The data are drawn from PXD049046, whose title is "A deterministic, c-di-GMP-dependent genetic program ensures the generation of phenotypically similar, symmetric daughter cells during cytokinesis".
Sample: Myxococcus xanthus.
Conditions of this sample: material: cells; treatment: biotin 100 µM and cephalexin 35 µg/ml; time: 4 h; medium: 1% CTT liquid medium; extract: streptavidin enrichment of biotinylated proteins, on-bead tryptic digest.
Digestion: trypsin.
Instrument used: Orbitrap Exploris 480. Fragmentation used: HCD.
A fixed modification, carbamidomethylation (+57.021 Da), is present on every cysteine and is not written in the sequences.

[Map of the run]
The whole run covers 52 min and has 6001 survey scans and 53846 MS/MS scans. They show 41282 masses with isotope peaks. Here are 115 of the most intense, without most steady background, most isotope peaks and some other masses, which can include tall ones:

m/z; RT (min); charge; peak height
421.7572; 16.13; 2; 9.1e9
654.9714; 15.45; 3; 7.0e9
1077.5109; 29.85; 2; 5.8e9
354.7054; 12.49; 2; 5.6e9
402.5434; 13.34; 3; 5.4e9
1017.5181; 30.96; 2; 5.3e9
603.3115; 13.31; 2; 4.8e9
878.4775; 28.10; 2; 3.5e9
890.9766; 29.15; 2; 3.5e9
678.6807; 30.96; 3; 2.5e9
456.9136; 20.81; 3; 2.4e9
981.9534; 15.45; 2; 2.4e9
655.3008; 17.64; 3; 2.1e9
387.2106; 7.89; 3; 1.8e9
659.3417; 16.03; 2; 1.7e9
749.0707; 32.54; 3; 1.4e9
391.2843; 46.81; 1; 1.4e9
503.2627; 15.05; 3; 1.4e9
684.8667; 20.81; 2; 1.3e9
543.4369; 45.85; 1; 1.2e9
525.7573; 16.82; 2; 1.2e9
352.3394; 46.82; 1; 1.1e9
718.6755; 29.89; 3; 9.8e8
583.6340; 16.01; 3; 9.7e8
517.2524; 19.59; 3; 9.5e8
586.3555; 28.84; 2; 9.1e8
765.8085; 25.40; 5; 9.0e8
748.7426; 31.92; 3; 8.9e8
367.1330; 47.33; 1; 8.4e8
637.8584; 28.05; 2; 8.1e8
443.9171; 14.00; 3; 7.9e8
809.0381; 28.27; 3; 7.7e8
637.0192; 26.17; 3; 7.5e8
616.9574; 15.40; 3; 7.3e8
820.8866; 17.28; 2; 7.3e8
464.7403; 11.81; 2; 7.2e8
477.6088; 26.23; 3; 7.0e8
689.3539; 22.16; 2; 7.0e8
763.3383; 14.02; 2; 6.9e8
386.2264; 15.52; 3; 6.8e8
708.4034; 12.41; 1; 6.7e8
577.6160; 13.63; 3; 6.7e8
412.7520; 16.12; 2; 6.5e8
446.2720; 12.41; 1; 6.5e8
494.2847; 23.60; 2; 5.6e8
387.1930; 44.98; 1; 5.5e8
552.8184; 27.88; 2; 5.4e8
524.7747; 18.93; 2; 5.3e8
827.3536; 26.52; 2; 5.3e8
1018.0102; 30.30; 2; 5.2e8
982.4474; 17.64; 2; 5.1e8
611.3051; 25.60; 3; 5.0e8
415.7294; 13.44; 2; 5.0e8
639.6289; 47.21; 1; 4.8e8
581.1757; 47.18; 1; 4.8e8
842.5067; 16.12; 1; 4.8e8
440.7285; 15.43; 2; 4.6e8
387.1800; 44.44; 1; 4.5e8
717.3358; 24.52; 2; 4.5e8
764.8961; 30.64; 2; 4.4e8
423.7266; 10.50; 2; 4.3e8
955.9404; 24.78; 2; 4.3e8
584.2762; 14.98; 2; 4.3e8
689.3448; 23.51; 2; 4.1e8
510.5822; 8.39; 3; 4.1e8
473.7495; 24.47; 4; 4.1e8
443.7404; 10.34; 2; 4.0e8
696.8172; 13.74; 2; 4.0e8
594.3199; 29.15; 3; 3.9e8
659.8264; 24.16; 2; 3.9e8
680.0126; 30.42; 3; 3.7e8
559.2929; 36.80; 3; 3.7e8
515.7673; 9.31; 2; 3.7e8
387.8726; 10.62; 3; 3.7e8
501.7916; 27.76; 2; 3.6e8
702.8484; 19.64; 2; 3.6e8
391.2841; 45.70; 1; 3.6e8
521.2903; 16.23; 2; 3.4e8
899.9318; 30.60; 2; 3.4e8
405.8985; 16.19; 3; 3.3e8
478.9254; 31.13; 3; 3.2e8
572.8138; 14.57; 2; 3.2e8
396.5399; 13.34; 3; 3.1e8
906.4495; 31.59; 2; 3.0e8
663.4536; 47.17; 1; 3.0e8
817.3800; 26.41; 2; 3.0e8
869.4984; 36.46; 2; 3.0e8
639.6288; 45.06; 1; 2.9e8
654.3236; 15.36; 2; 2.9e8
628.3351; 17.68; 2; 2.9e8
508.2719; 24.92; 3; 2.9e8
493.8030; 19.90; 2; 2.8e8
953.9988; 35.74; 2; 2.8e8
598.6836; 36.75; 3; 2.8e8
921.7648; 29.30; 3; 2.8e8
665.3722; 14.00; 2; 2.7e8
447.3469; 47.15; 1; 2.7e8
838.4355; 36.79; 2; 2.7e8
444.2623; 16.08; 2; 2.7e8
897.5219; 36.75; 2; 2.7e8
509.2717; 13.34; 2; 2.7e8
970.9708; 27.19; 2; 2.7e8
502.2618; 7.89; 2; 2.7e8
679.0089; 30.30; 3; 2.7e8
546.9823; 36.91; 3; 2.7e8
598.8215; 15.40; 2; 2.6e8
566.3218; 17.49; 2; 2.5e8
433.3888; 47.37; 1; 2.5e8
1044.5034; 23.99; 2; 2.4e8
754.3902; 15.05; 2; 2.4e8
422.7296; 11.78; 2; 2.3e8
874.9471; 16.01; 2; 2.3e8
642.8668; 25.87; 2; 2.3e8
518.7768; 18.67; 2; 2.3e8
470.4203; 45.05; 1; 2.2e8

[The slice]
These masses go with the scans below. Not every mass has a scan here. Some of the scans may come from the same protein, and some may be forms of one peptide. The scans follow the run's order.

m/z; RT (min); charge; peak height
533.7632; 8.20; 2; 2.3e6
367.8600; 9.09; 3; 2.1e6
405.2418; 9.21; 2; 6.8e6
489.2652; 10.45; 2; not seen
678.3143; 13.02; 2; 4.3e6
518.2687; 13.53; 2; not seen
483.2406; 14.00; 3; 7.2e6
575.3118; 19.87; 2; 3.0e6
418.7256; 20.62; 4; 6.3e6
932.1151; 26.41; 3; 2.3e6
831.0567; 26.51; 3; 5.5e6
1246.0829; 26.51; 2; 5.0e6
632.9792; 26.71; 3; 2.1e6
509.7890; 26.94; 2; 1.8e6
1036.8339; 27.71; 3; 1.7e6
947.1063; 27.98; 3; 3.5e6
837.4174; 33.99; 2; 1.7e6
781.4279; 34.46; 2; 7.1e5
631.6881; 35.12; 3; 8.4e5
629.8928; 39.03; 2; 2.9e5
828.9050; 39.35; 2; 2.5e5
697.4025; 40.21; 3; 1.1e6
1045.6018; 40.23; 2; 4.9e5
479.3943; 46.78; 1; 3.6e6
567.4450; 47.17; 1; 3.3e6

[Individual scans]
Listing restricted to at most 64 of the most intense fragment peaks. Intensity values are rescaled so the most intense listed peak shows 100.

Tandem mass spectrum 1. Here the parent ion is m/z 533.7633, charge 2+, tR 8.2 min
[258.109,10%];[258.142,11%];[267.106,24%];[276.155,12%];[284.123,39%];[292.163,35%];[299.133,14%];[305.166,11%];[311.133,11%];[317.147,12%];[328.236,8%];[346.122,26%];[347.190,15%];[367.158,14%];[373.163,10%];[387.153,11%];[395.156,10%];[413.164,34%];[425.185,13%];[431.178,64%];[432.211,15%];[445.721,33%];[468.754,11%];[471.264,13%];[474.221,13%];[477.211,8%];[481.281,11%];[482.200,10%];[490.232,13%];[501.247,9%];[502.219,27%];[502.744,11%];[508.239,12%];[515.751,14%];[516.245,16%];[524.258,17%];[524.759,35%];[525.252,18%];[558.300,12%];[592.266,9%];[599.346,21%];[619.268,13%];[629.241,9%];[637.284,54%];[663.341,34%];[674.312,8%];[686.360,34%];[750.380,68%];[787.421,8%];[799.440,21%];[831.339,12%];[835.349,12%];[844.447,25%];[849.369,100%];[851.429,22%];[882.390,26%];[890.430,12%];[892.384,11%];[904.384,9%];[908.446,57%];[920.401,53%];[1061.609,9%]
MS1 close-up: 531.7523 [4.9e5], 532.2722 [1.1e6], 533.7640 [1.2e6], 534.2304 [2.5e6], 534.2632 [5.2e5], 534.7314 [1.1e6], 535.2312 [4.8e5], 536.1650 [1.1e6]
Match: SAGTSGQLM[Oxidation]AK 99%
Peak assignments:
299.133 → b4-H2O
317.147 → b4
445.721 → y9-H2O(2+)
524.759 → prec-H2O(2+)
525.252 → prec-NH3(2+)
599.346 → y6-CH4SO
663.341 → y6
750.380 → y7
787.421 → y8-CH4SO
844.447 → y9-CH4SO
849.369 → b9
851.429 → y8
890.430 → y9-H2O
908.446 → y9
920.401 → b10

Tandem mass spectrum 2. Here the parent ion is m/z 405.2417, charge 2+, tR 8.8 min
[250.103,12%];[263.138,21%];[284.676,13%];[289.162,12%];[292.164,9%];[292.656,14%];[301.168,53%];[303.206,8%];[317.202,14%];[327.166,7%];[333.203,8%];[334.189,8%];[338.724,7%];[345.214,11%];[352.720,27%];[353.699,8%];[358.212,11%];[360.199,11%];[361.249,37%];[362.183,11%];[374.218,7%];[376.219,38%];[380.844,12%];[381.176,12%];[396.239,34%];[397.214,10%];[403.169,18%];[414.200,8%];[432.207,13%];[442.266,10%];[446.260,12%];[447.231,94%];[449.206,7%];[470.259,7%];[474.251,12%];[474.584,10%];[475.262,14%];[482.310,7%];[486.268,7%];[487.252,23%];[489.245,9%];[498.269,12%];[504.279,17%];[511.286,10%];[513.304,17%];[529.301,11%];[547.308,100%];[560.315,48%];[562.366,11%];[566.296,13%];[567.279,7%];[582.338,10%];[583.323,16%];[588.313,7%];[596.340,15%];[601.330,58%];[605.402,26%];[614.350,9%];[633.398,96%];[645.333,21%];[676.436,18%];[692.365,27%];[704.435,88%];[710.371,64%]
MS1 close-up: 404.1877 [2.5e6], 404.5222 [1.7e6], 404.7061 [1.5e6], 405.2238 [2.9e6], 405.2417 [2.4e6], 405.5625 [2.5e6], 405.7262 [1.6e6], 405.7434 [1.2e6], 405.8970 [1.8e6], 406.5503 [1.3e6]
Match: not identified
Part of the spectrum fits: AKLEATPQGTAK [z=3] - y4 376.219, b4 442.266, y5 504.279, b5 513.304, y6 601.330, b6 614.350

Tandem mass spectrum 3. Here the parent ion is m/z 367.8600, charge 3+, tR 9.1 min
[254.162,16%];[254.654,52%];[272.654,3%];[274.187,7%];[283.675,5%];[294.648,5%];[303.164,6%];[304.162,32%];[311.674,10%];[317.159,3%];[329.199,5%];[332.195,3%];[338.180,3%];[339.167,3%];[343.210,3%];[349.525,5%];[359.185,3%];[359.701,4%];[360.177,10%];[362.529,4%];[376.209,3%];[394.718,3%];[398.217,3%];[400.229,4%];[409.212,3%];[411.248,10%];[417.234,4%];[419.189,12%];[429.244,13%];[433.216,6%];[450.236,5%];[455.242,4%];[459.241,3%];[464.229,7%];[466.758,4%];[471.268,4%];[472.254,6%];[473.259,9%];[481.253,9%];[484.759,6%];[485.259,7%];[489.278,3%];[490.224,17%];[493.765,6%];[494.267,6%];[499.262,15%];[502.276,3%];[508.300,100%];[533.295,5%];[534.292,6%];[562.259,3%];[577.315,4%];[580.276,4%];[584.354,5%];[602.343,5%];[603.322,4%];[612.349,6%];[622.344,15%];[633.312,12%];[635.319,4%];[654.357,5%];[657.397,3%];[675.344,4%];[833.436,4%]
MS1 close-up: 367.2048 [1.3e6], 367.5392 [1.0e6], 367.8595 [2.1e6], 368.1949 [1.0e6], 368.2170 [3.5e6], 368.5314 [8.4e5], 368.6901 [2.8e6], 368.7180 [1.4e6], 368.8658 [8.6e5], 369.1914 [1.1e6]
Match: SRPGTLADER 99%
Peak assignments:
304.162 → y2
398.217 → b4
419.189 → y3
464.229 → b9(2+)
471.268 → a5
481.253 → b5-H2O
490.224 → y4
499.262 → b5
584.354 → a6
603.322 → y5
612.349 → b6
Probably co-isolated: RPPPPGAPGAGK [z=3] - b2 254.162, y4 332.195, y5 429.244, b6 602.343, y8 654.357

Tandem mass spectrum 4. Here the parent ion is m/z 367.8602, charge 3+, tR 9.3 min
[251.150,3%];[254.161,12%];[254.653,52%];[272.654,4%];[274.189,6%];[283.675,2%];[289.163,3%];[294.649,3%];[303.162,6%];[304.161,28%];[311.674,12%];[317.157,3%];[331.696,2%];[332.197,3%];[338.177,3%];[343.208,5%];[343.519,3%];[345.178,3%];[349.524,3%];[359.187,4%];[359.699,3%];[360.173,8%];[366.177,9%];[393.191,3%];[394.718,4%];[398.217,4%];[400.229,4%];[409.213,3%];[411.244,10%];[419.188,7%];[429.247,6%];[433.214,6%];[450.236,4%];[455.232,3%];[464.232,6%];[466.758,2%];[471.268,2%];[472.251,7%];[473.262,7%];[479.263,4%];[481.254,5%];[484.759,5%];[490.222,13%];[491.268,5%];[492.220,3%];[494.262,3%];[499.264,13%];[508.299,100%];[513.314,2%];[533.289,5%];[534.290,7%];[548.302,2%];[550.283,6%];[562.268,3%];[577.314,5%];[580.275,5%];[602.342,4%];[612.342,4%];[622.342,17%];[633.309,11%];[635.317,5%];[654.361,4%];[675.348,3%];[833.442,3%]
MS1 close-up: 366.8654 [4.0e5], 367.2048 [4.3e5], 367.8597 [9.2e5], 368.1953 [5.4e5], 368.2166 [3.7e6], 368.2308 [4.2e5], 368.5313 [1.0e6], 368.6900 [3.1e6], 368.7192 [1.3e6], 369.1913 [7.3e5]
Same precursor as scan 3 and at about the same time. Shared peaks include that scan's b4, b5, b6, b9(2+), y2, y3 and y4.
Match: SRPGTLADER 98%
Peak assignments:
304.161 → y2
398.217 → b4
419.188 → y3
455.232 → b9-H2O(2+)
464.232 → b9(2+)
471.268 → a5
481.254 → b5-H2O
490.222 → y4
499.264 → b5
612.342 → b6

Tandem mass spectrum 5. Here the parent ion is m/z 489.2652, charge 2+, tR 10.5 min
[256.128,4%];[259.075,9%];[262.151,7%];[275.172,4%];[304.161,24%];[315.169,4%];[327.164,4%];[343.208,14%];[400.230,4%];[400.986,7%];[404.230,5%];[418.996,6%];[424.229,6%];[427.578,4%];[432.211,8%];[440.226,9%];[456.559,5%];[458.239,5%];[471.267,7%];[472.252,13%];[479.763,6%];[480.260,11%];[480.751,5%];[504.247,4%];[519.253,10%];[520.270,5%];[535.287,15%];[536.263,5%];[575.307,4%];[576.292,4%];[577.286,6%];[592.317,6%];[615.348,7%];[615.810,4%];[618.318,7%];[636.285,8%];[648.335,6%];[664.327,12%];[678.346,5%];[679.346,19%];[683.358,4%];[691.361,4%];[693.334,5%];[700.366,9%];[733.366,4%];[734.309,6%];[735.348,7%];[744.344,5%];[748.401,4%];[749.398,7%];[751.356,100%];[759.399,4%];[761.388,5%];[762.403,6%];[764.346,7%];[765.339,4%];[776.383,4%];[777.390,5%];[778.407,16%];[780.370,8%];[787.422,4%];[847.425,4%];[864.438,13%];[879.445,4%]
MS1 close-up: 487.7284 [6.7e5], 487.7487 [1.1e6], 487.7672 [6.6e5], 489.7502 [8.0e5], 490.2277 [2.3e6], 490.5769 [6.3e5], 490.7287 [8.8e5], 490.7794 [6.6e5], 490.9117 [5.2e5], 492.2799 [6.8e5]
Match: LLSEGTTTR 99%
Peak assignments:
480.260 → prec-H2O(2+)
480.751 → prec-NH3(2+)
535.287 → y5
664.327 → y6
751.356 → y7
847.425 → y8-NH3
864.438 → y8

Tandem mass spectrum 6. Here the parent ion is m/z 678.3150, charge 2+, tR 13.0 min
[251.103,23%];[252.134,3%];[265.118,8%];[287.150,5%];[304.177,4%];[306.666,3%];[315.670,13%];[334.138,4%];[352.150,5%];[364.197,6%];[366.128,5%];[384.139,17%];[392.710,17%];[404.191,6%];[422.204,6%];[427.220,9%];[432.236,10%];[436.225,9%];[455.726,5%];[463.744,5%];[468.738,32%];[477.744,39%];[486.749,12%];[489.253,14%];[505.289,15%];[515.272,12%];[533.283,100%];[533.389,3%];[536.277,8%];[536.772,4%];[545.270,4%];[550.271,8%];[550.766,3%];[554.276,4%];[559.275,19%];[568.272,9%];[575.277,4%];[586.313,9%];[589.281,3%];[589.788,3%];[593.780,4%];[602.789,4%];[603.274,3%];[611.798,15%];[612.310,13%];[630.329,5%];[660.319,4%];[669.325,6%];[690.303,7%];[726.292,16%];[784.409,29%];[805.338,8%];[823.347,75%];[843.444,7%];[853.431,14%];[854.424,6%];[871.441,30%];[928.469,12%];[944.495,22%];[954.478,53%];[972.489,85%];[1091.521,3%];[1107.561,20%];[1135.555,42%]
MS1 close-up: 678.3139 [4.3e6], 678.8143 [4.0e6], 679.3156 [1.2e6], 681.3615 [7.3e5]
Match: FRGATPPGSTYSD 99%
Peak assignments:
251.103 → YS internal
252.134 → PPG internal
265.118 → TY internal
287.150 → b2-NH3
304.177 → b2
306.666 → b6-H2O(2+)
315.670 → b6(2+)
334.138 → STY-H2O internal
352.150 → STY internal
364.197 → b7(2+)
366.128 → y3-H2O
384.139 → y3
392.710 → b8(2+)
427.220 → b9-H2O(2+)
432.236 → b4
436.225 → b9(2+)
477.744 → b10-H2O(2+)
486.749 → b10(2+)
505.289 → a5
515.272 → b5-H2O
533.283 → b5
559.275 → b11-H2O(2+)
602.789 → b12-H2O(2+)
603.274 → PPGSTY internal
611.798 → b12(2+)
630.329 → b6
726.292 → y7
784.409 → b8
805.338 → y8-H2O
823.347 → y8
843.444 → a9
853.431 → b9-H2O
854.424 → b9-NH3
871.441 → b9
944.495 → a10
954.478 → b10-H2O
972.489 → b10
1107.561 → a11
1135.555 → b11

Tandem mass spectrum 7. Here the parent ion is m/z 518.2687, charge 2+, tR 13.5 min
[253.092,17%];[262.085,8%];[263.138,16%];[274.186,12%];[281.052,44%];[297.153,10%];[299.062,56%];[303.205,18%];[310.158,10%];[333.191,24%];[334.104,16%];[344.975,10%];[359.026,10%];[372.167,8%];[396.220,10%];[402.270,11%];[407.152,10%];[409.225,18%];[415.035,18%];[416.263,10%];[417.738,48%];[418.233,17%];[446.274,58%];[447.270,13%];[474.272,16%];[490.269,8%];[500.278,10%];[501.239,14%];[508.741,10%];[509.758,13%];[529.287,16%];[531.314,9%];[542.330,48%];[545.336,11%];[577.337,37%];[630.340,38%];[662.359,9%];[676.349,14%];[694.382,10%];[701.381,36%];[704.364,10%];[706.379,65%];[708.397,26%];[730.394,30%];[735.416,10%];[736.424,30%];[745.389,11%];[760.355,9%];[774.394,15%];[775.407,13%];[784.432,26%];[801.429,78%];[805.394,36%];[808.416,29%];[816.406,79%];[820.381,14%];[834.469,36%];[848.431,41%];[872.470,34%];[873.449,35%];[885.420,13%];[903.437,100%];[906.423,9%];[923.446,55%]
Match: YAAGMPQAVK 90%
Peak assignments:
509.758 → prec-NH3(2+)
542.330 → y5
730.394 → y7
801.429 → y8
872.470 → y9

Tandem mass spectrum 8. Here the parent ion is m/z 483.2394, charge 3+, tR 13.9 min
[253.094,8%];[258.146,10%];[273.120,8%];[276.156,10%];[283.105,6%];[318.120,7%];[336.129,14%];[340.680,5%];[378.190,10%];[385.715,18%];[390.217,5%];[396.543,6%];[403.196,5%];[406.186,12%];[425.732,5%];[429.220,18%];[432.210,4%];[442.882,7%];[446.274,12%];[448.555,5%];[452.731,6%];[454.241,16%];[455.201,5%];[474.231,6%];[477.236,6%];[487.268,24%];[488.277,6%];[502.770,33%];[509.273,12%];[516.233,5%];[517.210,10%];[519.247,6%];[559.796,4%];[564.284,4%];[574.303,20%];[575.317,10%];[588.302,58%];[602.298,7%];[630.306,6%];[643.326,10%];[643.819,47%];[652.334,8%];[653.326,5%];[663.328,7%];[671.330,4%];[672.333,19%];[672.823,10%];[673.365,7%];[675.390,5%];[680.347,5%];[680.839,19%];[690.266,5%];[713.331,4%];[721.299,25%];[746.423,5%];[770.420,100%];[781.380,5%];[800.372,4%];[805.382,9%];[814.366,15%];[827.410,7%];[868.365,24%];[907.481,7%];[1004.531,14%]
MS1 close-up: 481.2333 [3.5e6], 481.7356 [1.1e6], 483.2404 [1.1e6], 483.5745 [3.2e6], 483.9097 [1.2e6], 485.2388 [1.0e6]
Match: SGQGNPHPVSPWGK 99%
Peak assignments:
273.120 → b3
385.715 → y7(2+)
390.217 → y3
406.186 → GNPH internal
454.241 → y8(2+)
477.236 → prec-H2O(3+)
487.268 → y4
502.770 → y9(2+)
559.796 → y10(2+)
574.303 → y5
588.302 → y11(2+)
643.326 → y12-H2O(2+)
643.819 → y12-NH3(2+)
652.334 → y12(2+)
672.333 → y13-NH3(2+)
673.365 → y6
680.839 → y13(2+)
770.420 → y7
907.481 → y8
1004.531 → y9

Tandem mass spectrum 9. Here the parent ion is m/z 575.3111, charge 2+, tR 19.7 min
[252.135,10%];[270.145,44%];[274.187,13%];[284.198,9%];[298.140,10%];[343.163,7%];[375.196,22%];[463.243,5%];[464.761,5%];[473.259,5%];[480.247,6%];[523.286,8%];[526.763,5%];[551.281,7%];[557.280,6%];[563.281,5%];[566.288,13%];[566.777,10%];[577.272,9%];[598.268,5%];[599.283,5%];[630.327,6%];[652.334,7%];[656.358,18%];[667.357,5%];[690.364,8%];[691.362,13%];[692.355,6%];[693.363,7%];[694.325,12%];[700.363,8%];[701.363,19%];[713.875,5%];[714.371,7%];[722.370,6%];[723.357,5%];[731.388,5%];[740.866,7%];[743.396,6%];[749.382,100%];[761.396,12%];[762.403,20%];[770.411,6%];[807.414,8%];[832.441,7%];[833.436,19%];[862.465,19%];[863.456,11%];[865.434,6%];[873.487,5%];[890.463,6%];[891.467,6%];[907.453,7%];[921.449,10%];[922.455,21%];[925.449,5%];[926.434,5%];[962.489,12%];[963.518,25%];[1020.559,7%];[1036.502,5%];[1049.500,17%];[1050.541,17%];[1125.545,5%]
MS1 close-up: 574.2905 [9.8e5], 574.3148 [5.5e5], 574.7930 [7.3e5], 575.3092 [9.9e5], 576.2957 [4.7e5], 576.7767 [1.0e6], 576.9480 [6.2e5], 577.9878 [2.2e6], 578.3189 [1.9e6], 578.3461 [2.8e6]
Match: VSTLPTAFGEK 99%
Peak assignments:
270.145 → b3-H2O
375.196 → y7(2+)
473.259 → y9-H2O(2+)
480.247 → y4
551.281 → y5
652.334 → y6
749.382 → y7
862.465 → y8
963.518 → y9
1050.541 → y10

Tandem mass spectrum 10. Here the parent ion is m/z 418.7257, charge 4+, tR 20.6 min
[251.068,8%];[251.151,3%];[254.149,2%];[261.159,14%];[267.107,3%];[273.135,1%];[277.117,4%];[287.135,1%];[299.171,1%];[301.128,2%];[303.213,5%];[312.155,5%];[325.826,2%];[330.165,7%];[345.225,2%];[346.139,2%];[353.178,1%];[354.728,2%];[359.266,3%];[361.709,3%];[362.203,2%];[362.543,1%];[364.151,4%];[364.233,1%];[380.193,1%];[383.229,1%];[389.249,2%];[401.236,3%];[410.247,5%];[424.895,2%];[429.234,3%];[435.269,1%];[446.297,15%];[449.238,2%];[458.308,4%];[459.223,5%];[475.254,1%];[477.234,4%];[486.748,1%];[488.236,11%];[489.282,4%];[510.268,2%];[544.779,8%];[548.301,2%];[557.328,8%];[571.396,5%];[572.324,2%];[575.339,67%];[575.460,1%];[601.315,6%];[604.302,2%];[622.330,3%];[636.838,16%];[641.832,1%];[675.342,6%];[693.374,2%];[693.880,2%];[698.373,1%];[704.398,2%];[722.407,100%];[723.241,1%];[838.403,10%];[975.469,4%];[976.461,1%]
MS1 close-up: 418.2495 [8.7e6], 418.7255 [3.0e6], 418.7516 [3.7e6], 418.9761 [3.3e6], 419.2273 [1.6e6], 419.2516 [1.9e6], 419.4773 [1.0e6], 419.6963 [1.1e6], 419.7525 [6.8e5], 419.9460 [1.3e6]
Match: TANIALLHYADGEKR 99%
Peak assignments:
287.135 → b3
303.213 → y2
325.826 → y8(3+)
424.895 → y11(3+)
488.236 → y8(2+)
489.282 → y4
544.779 → y9(2+)
601.315 → y10(2+)
604.302 → y5
636.838 → y11(2+)
675.342 → y6
693.374 → y12(2+)
693.880 → y12(2+) iso1
838.403 → y7
975.469 → y8

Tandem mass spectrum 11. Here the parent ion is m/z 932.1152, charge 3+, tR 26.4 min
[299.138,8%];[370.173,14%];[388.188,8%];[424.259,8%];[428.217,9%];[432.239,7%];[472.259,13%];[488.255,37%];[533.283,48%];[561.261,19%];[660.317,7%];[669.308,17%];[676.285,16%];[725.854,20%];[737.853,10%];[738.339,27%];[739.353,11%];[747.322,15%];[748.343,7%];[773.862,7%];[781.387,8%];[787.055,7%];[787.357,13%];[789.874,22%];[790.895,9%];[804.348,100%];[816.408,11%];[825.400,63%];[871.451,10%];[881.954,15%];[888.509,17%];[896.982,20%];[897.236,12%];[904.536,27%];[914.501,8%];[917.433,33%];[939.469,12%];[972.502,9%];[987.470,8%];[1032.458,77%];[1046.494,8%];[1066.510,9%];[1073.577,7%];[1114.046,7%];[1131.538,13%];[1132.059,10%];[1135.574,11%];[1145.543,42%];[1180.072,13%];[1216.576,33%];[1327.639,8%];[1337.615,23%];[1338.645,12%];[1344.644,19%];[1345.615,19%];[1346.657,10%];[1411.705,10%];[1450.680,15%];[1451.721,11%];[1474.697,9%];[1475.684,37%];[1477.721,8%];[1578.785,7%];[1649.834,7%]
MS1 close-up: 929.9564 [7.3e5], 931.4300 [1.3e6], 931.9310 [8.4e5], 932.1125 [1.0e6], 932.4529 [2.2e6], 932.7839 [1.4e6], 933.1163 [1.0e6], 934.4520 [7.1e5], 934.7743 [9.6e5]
Relative to scan 6, the neutral mass is about 1438.71 Da heavier. The peaks in common include scan 6's b4, b5, b9, b10 and b11.
Match: FRGATPPGSTYSDLQAIDIGADAEEGR 99%
Peak assignments:
428.217 → DLQA internal
432.239 → b4
533.283 → b5
561.261 → y5
660.317 → b13-H2O(2+)
669.308 → b13(2+)
676.285 → y6
725.854 → b14(2+)
747.322 → y7
789.874 → b15(2+)
804.348 → y8
816.408 → b16-H2O(2+)
825.400 → b16(2+)
871.451 → b9
881.954 → b17(2+)
917.433 → y9
939.469 → b18(2+)
972.502 → b10
987.470 → b19-NH3(2+)
1032.458 → y10
1131.538 → y22(2+)
1135.574 → b11
1145.543 → y11
1216.576 → y12
1327.639 → y13-NH3
1337.615 → b13
1344.644 → y13
1450.680 → b14
1578.785 → b15

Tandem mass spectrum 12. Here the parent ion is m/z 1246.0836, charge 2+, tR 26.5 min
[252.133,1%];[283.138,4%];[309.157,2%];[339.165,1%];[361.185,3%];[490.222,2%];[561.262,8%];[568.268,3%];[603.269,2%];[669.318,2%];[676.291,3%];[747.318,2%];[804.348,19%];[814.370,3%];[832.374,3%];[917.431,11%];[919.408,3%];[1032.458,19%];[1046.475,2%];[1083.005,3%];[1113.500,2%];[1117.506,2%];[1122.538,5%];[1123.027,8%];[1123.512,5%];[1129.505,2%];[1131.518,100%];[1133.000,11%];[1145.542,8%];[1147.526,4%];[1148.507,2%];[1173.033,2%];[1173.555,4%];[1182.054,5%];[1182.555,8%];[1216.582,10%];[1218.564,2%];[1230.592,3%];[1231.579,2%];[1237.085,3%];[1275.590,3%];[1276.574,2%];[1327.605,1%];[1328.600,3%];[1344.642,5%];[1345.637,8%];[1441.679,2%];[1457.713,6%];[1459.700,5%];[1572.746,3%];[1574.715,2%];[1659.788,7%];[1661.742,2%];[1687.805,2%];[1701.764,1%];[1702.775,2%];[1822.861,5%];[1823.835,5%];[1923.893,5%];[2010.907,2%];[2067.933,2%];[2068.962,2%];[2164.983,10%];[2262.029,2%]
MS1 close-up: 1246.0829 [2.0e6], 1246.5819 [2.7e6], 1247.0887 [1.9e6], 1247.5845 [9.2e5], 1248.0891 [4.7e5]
Compared with scan 11, this peptide measures about 303.17 Da lighter. The peaks in common include that scan's y7, y8, y9, y10, y11, y12, y13 and y22(2+). Moved by the same mass: that scan's b9 to 568.268 (b7 here), b10 to 669.318 (b8 here), b14 to 1147.526 (b12 here), b15 to 1275.590 (b13 here).
Match: GATPPGSTYSDLQAIDIGADAEEGR 99%
Peak assignments:
252.133 → PPG internal
309.157 → b4-H2O
339.165 → PPGS internal
361.185 → y3
490.222 → y4
561.262 → y5
568.268 → b7
669.318 → b8
676.291 → y6
747.318 → y7
804.348 → y8
814.370 → b9-H2O
832.374 → b9
917.431 → y9
919.408 → b10
1032.458 → y10
1083.005 → y21(2+)
1122.538 → y22-H2O(2+)
1123.027 → y22-NH3(2+)
1129.505 → b12-H2O
1131.518 → y22(2+)
1145.542 → y11
1147.526 → b12
1173.033 → y23-H2O(2+)
1173.555 → y23-NH3(2+)
1182.054 → y23(2+)
1182.555 → y23(2+) iso1
1216.582 → y12
1237.085 → prec-H2O(2+)
1275.590 → b13
1327.605 → y13-NH3
1328.600 → b14-H2O
1344.642 → y13
1345.637 → y13 iso1
1441.679 → b15-H2O
1457.713 → y14
1459.700 → b15
1572.746 → y15
1574.715 → b16
1659.788 → y16
1687.805 → b17
1822.861 → y17
1923.893 → y18
2010.907 → y19
2067.933 → y20
2164.983 → y21
2262.029 → y22

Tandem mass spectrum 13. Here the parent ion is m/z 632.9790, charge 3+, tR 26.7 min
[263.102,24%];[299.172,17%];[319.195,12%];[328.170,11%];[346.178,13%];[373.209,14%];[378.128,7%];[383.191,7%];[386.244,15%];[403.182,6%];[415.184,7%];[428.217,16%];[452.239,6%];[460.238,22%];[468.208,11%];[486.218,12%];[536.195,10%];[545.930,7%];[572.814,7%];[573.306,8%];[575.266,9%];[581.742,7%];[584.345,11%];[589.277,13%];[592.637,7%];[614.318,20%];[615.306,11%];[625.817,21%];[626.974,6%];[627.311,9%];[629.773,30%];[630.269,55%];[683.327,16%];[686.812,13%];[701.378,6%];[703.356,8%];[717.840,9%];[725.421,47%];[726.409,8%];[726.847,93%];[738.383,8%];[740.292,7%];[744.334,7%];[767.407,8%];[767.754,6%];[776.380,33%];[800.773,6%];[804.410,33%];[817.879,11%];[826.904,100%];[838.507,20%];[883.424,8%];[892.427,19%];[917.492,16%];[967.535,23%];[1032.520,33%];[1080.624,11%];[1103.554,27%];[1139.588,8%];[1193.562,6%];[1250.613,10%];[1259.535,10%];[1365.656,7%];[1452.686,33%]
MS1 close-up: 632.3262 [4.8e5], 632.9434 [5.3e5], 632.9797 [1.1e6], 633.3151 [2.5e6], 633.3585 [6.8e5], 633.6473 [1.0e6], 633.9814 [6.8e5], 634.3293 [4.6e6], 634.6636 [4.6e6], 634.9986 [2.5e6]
Match: LMTVSDFADITKDSPEK 99%
Peak assignments:
263.102 → DF internal
328.170 → b3-H2O
346.178 → b3
373.209 → y3
403.182 → TVSD internal
428.217 → KDSP internal
460.238 → y4
575.266 → y5
625.817 → y11(2+)
626.974 → prec-H2O(3+)
627.311 → prec-NH3(3+)
683.327 → y12(2+)
703.356 → y6
717.840 → y13-H2O(2+)
726.847 → y13(2+)
776.380 → y14(2+)
804.410 → y7
826.904 → y15(2+)
883.424 → y16-H2O(2+)
892.427 → y16(2+)
917.492 → y8
1032.520 → y9
1103.554 → y10
1250.613 → y11
1365.656 → y12
1452.686 → y13

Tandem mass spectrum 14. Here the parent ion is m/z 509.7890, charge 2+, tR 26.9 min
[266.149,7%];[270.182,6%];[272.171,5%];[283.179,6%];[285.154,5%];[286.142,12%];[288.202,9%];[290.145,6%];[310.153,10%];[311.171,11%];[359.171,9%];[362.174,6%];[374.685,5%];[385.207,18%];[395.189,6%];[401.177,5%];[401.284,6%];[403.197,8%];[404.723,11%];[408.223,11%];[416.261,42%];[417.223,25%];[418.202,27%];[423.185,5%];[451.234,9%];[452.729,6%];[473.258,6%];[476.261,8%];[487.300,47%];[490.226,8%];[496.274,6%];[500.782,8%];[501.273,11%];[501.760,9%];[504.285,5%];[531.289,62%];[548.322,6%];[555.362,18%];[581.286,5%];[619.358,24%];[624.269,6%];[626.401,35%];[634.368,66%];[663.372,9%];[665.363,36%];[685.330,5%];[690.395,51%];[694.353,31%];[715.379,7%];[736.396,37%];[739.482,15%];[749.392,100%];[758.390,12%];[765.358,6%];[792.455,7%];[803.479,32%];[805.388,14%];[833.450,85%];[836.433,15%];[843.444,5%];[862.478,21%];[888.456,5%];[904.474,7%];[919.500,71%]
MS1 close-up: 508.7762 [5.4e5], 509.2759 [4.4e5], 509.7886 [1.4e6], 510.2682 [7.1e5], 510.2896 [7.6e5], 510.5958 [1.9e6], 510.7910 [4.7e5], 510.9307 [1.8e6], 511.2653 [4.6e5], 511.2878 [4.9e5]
Match: VGLDFAGALR 99%
Peak assignments:
270.182 → b3
286.142 → GLD internal
288.202 → y2
385.207 → b4
416.261 → y4
487.300 → y5
500.782 → prec-H2O(2+)
501.273 → prec-NH3(2+)
634.368 → y6
749.392 → y7
862.478 → y8
919.500 → y9
Probably co-isolated: NTLAAM[Oxidation]LIR [z=2] - y3 401.284, y4 548.322, y5 619.358, y6 690.395, y7 803.479

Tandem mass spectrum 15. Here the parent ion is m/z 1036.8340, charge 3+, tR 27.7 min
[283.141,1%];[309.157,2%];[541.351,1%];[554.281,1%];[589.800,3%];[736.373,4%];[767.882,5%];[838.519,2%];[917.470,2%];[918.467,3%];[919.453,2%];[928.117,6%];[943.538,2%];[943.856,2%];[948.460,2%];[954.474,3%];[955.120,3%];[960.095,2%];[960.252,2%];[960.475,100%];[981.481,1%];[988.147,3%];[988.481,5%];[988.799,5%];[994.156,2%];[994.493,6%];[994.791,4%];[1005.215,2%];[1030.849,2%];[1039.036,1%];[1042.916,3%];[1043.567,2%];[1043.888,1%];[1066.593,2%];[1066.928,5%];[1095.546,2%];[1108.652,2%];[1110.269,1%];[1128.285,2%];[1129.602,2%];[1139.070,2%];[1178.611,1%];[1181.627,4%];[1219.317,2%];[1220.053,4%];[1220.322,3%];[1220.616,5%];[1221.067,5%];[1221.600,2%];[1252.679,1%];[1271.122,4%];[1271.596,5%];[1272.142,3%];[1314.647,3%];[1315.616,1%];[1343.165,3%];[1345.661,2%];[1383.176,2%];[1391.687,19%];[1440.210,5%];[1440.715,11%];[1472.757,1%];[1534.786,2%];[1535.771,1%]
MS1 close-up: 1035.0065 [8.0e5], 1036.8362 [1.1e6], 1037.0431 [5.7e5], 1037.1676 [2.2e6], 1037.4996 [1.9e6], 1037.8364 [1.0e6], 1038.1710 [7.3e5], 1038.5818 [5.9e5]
Relative to scan 12, this peptide measures about 617.33 Da heavier. Moved by the same mass, divided by the ion's charge: scan 12's y5 to 1178.611 (y11 here), y9 to 1534.786 (y15 here), y21(2+) to 1391.687 (y27(2+) here), y22(2+) to 1440.210 (y28(2+) here).
Match: GATPPGSTYSDLQAIDIGADAEEGRYGGAIR 90%
Peak assignments:
309.157 → b4-H2O
554.281 → y10(2+)
589.800 → y11(2+)
767.882 → y15(2+)
917.470 → y18(2+)
960.475 → y28(3+)
981.481 → y19(2+)
994.156 → y29(3+)
994.493 → y29(3+) iso1
1030.849 → prec-H2O(3+)
1095.546 → y21(2+)
1139.070 → y22(2+)
1178.611 → y11
1220.616 → y23(2+)
1271.122 → y24(2+)
1314.647 → y25(2+)
1343.165 → y26(2+)
1383.176 → y27-NH3(2+)
1391.687 → y27(2+)
1440.210 → y28(2+)
1440.715 → y28(2+) iso1
1534.786 → y15

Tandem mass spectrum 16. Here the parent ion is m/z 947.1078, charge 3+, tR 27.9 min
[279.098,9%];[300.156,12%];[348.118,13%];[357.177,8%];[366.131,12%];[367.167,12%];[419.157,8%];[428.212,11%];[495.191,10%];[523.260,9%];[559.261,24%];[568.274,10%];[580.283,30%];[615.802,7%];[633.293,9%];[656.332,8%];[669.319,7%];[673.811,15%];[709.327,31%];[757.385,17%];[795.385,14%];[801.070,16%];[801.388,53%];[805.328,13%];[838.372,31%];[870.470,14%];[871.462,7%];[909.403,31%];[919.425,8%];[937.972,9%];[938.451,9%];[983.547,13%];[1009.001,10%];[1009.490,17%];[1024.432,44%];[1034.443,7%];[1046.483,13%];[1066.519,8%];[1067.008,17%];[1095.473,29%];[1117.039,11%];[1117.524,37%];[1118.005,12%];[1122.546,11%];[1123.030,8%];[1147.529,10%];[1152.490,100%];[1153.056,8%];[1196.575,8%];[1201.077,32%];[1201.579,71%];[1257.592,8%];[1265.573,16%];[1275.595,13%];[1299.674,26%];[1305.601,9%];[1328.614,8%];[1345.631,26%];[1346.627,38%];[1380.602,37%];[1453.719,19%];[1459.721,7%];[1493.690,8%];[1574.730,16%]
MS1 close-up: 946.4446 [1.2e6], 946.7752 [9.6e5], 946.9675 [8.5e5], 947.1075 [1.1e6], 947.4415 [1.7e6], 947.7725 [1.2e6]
Relative to scan 12, the neutral mass is about 348.15 Da heavier. Recurring here: that scan's b7, b8, b10, b12, b13, b15 and b16. Moved by the same mass: scan 12's y3 to 709.327 (y7 here), y4 to 838.372 (y8 here), y5 to 909.403 (y9 here), y6 to 1024.432 (y10 here), y7 to 1095.473 (y11 here).
Match: GATPPGSTYSDLQAIDIGADAEEGRYGGA 99%
Peak assignments:
300.156 → AID internal
348.118 → YSD-H2O internal
357.177 → DLQ internal
366.131 → YSD internal
367.167 → y4
428.212 → DLQA internal
523.260 → y5
568.274 → b7
580.283 → y6
633.293 → y13(2+)
669.319 → b8
709.327 → y7
838.372 → y8
909.403 → y9
919.425 → b10
1024.432 → y10
1034.443 → b11
1095.473 → y11
1147.529 → b12
1152.490 → y12
1257.592 → b13-H2O
1265.573 → y13
1275.595 → b13
1305.601 → y26(2+)
1328.614 → b14-H2O
1346.627 → b14
1380.602 → y14
1459.721 → b15
1493.690 → y15
1574.730 → b16

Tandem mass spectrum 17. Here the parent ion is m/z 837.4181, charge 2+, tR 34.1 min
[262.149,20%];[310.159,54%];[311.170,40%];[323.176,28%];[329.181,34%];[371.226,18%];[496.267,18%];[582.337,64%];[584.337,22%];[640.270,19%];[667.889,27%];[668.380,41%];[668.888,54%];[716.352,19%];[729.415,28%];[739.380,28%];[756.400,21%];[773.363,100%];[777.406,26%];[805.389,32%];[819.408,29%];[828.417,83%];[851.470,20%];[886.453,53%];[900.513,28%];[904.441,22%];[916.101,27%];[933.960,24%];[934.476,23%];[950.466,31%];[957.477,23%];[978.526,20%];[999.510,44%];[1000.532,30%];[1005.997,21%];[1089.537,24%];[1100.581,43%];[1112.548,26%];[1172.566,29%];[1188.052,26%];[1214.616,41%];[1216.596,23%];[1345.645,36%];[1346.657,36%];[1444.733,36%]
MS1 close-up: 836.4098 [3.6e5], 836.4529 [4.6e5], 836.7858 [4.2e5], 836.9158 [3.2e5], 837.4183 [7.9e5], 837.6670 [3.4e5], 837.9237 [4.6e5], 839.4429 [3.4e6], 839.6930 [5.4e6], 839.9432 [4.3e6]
Match: QTVMNTLLGGYFSSR 99%
Peak assignments:
262.149 → y2
311.170 → b3-H2O
329.181 → b3
773.363 → y7
828.417 → prec-H2O(2+)
886.453 → y8
999.510 → y9
1100.581 → y10
1214.616 → y11
1345.645 → y12
1346.657 → y12 iso1
1444.733 → y13

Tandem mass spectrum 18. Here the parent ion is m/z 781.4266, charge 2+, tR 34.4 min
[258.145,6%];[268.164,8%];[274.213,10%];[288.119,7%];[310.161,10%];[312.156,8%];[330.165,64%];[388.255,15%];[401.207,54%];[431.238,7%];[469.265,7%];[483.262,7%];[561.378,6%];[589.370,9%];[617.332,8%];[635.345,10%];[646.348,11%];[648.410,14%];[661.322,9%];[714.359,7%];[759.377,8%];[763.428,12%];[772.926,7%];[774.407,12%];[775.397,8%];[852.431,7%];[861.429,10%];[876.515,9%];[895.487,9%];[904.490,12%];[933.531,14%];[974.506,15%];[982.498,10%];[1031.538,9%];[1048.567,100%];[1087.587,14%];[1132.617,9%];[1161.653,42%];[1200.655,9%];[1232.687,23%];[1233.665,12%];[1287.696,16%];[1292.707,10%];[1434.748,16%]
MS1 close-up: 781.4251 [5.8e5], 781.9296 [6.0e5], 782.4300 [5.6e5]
Match: TDLAIN[Deamidated]GIDFILQK 99%
Peak assignments:
258.145 → y2-NH3
312.156 → b3-H2O
330.165 → b3
388.255 → y3
401.207 → b4
648.410 → y5
763.428 → y6
772.926 → prec-NH3(2+)
876.515 → y7
933.531 → y8
1031.538 → y9-NH3
1048.567 → y9
1161.653 → y10
1232.687 → y11
1287.696 → b12

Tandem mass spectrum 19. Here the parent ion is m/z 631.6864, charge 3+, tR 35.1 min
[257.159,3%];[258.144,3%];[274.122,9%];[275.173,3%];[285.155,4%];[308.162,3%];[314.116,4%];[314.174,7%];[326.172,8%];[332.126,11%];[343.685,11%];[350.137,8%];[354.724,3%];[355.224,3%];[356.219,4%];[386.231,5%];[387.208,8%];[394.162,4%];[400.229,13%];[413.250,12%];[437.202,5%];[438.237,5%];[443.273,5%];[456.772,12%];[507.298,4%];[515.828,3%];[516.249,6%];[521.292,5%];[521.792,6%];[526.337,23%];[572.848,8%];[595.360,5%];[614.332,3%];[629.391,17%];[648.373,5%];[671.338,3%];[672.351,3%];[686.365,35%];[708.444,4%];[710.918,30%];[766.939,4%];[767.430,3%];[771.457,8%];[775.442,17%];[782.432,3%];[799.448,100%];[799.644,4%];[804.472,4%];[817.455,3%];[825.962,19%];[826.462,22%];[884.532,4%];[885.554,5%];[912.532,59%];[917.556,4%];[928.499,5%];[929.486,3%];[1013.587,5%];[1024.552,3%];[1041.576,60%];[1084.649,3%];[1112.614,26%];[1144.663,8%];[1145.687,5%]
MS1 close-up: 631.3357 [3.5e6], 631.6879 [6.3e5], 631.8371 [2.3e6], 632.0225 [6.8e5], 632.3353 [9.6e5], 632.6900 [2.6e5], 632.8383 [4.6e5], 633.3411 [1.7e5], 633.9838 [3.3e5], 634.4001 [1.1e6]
Match: EITEYLNLLRPIYQK 99%
Peak assignments:
257.159 → y2-H2O
258.144 → y2-NH3
275.173 → y2
326.172 → b3-H2O
394.162 → TEY internal
438.237 → y3
515.828 → y8(2+)
572.848 → y9(2+)
614.332 → b10-H2O(2+)
629.391 → y10(2+)
648.373 → y5
710.918 → y11(2+)
766.939 → y12-NH3(2+)
775.442 → y12(2+)
804.472 → y6
817.455 → y13-NH3(2+)
825.962 → y13(2+)
826.462 → y13(2+) iso1
917.556 → y7

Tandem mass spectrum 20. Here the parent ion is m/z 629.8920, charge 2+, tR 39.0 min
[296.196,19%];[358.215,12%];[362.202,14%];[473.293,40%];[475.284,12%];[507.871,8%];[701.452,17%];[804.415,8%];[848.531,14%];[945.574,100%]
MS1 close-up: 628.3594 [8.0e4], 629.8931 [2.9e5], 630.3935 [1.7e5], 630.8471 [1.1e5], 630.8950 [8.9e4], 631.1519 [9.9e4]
Match: VTIPFLLLAGSK 90%
Peak assignments:
296.196 → b3-H2O
362.202 → y4
473.293 → y9(2+)
475.284 → y5
701.452 → y7
848.531 → y8
945.574 → y9

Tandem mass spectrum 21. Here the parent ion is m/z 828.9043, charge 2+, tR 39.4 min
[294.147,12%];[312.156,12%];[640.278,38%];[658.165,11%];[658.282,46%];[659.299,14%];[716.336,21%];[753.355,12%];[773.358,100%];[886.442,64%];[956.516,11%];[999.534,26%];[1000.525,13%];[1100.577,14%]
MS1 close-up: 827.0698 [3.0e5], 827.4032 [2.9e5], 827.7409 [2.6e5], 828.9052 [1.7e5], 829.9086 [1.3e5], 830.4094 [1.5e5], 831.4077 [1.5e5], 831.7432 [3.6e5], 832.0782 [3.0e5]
Against scan 17, this peptide measures about 17.03 Da lighter. Shared peaks include that scan's y7, y8 and y10. Moved by the same mass: scan 17's b3 to 312.156.
Match: [Gln->pyro-Glu]-QTVMNTLLGGYFSSR 90%
Peak assignments:
294.147 → b3-H2O
312.156 → b3
640.278 → b6-H2O
658.282 → b6
716.336 → y6
753.355 → b7-H2O
773.358 → y7
886.442 → y8
999.534 → y9
1100.577 → y10

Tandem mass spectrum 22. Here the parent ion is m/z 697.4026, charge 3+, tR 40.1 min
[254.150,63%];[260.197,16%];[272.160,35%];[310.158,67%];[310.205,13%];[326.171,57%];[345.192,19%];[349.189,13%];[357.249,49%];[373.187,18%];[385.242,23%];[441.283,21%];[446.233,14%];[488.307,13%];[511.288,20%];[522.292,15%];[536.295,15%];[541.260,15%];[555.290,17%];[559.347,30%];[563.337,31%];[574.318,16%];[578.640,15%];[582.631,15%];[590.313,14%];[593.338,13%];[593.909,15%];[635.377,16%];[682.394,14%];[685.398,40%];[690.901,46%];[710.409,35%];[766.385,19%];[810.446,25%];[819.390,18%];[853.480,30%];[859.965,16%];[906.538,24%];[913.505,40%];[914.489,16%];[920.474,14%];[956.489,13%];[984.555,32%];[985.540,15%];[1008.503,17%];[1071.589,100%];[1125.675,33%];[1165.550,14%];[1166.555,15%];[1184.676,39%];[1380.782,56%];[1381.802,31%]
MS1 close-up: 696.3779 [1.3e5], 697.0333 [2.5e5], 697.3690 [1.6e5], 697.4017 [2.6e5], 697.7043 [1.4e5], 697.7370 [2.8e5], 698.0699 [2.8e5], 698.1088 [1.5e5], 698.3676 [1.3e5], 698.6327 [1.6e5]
Match: LTGLPVEPVLSAK[Biotin]ADILK 90%
Peak assignments:
254.150 → b3-H2O
260.197 → y2
272.160 → b3
326.171 → PVE internal
357.249 → a4
385.242 → b4
488.307 → y4
522.292 → PVEPV internal
536.295 → y8(2+)
559.347 → y5
635.377 → PVEPVL internal
682.394 → y11-NH3(2+)
690.901 → y11(2+)
710.409 → b7
853.480 → y14(2+)
906.538 → b9
984.555 → y7
1071.589 → y8
1184.676 → y9
1380.782 → y11

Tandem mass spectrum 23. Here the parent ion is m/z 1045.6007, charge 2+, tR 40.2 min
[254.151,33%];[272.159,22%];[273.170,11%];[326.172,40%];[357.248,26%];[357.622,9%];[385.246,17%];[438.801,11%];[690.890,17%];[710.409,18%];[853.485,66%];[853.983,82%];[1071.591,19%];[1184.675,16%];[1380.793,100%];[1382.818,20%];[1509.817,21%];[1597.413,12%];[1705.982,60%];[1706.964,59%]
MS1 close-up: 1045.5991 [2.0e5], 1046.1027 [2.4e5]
Match: LTGLPVEPVLSAK[Biotin]ADILK 30%; or other 70%
Peak assignments:
254.151 → b3-H2O
272.159 → b3
326.172 → PVE internal
357.248 → a4
385.246 → b4
690.890 → y11(2+)
710.409 → b7
853.485 → y14(2+)
853.983 → y14(2+) iso1
1071.591 → y8
1184.675 → y9
1380.793 → y11
1509.817 → y12
1705.982 → y14

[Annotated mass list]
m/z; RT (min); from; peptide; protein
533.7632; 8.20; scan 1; SAGTSGQLM[Oxidation]AK; rplB
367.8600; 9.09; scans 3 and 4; SRPGTLADER; Peptidase, M16 (Pitrilysin) family (Q1DBU7)
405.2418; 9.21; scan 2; unlabelled; -
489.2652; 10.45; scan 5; LLSEGTTTR; Peptidase, M16 (Pitrilysin) family (Q1DBU7)
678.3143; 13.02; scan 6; FRGATPPGSTYSD; Cytochrome-c oxidase (A0A7Y4MVB6)
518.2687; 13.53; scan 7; YAAGMPQAVK; DUF3817 domain-containing protein (Q1CVQ8)
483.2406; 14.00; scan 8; SGQGNPHPVSPWGK; rplB
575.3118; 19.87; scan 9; VSTLPTAFGEK; Type II secretion system protein E (A0AAE6KRZ8)
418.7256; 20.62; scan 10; TANIALLHYADGEKR; rplB
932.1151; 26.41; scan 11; FRGATPPGSTYSDLQAIDIGADAEEGR; Cytochrome-c oxidase (A0A7Y4MVB6)
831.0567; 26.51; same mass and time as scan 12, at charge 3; GATPPGSTYSDLQAIDIGADAEEGR; Cytochrome-c oxidase (A0A7Y4MVB6)
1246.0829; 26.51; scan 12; GATPPGSTYSDLQAIDIGADAEEGR; Cytochrome-c oxidase (A0A7Y4MVB6)
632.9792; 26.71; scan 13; LMTVSDFADITKDSPEK; rplB
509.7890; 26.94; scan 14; VGLDFAGALR; Type II secretion system protein E (A0AAE6KRZ8)
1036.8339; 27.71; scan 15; GATPPGSTYSDLQAIDIGADAEEGRYGGAIR; Cytochrome-c oxidase (A0A7Y4MVB6)
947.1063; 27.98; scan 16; GATPPGSTYSDLQAIDIGADAEEGRYGGA; Cytochrome-c oxidase (A0A7Y4MVB6)
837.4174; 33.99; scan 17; QTVMNTLLGGYFSSR; Peptidase, M16 (Pitrilysin) family (Q1DBU7)
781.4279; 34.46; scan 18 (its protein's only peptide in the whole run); TDLAIN[Deamidated]GIDFILQK; Response regulator (Q1D6D0) (rests on one peptide)
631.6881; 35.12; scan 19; EITEYLNLLRPIYQK; metK
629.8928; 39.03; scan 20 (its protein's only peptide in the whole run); VTIPFLLLAGSK; Alpha/beta hydrolase (A0A7Y4IR28) (rests on one peptide)
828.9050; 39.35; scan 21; [Gln->pyro-Glu]-QTVMNTLLGGYFSSR; Peptidase, M16 (Pitrilysin) family (Q1DBU7)
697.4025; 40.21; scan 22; LTGLPVEPVLSAK[Biotin]ADILK; Type II secretion system protein E (A0AAE6KRZ8)
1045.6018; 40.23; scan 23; LTGLPVEPVLSAK[Biotin]ADILK (only a guess); Type II secretion system protein E (A0AAE6KRZ8), if the peptide is right
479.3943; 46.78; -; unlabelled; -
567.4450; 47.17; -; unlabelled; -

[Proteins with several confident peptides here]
- Scans 1, 8, 10 and 13: 4 peptides of Large ribosomal subunit protein uL2 (rplB, Q1D772). These scans cover residues 15-31, 89-103, 158-168 and 240-253 of its 281 residues.
- Scans 3, 4, 5, 17 and 21: 3 peptides of Peptidase, M16 (Pitrilysin) family (MXAN_1624, Q1DBU7). These scans cover residues 102-110, 183-192 and 307-321 of its 473 residues.
- Scans 6, 11, 12, 15 and 16: 5 peptides of Cytochrome-c oxidase (HNV28_35310, A0A7Y4MVB6). These scans cover residues 105-137 of its 151 residues.
- Scans 9, 14 and 22: 3 peptides of Type II secretion system protein E (BHS09_12795, A0AAE6KRZ8). These scans cover residues 166-183, 320-330 and 420-429 of its 615 residues. Scan 23 may belong here too.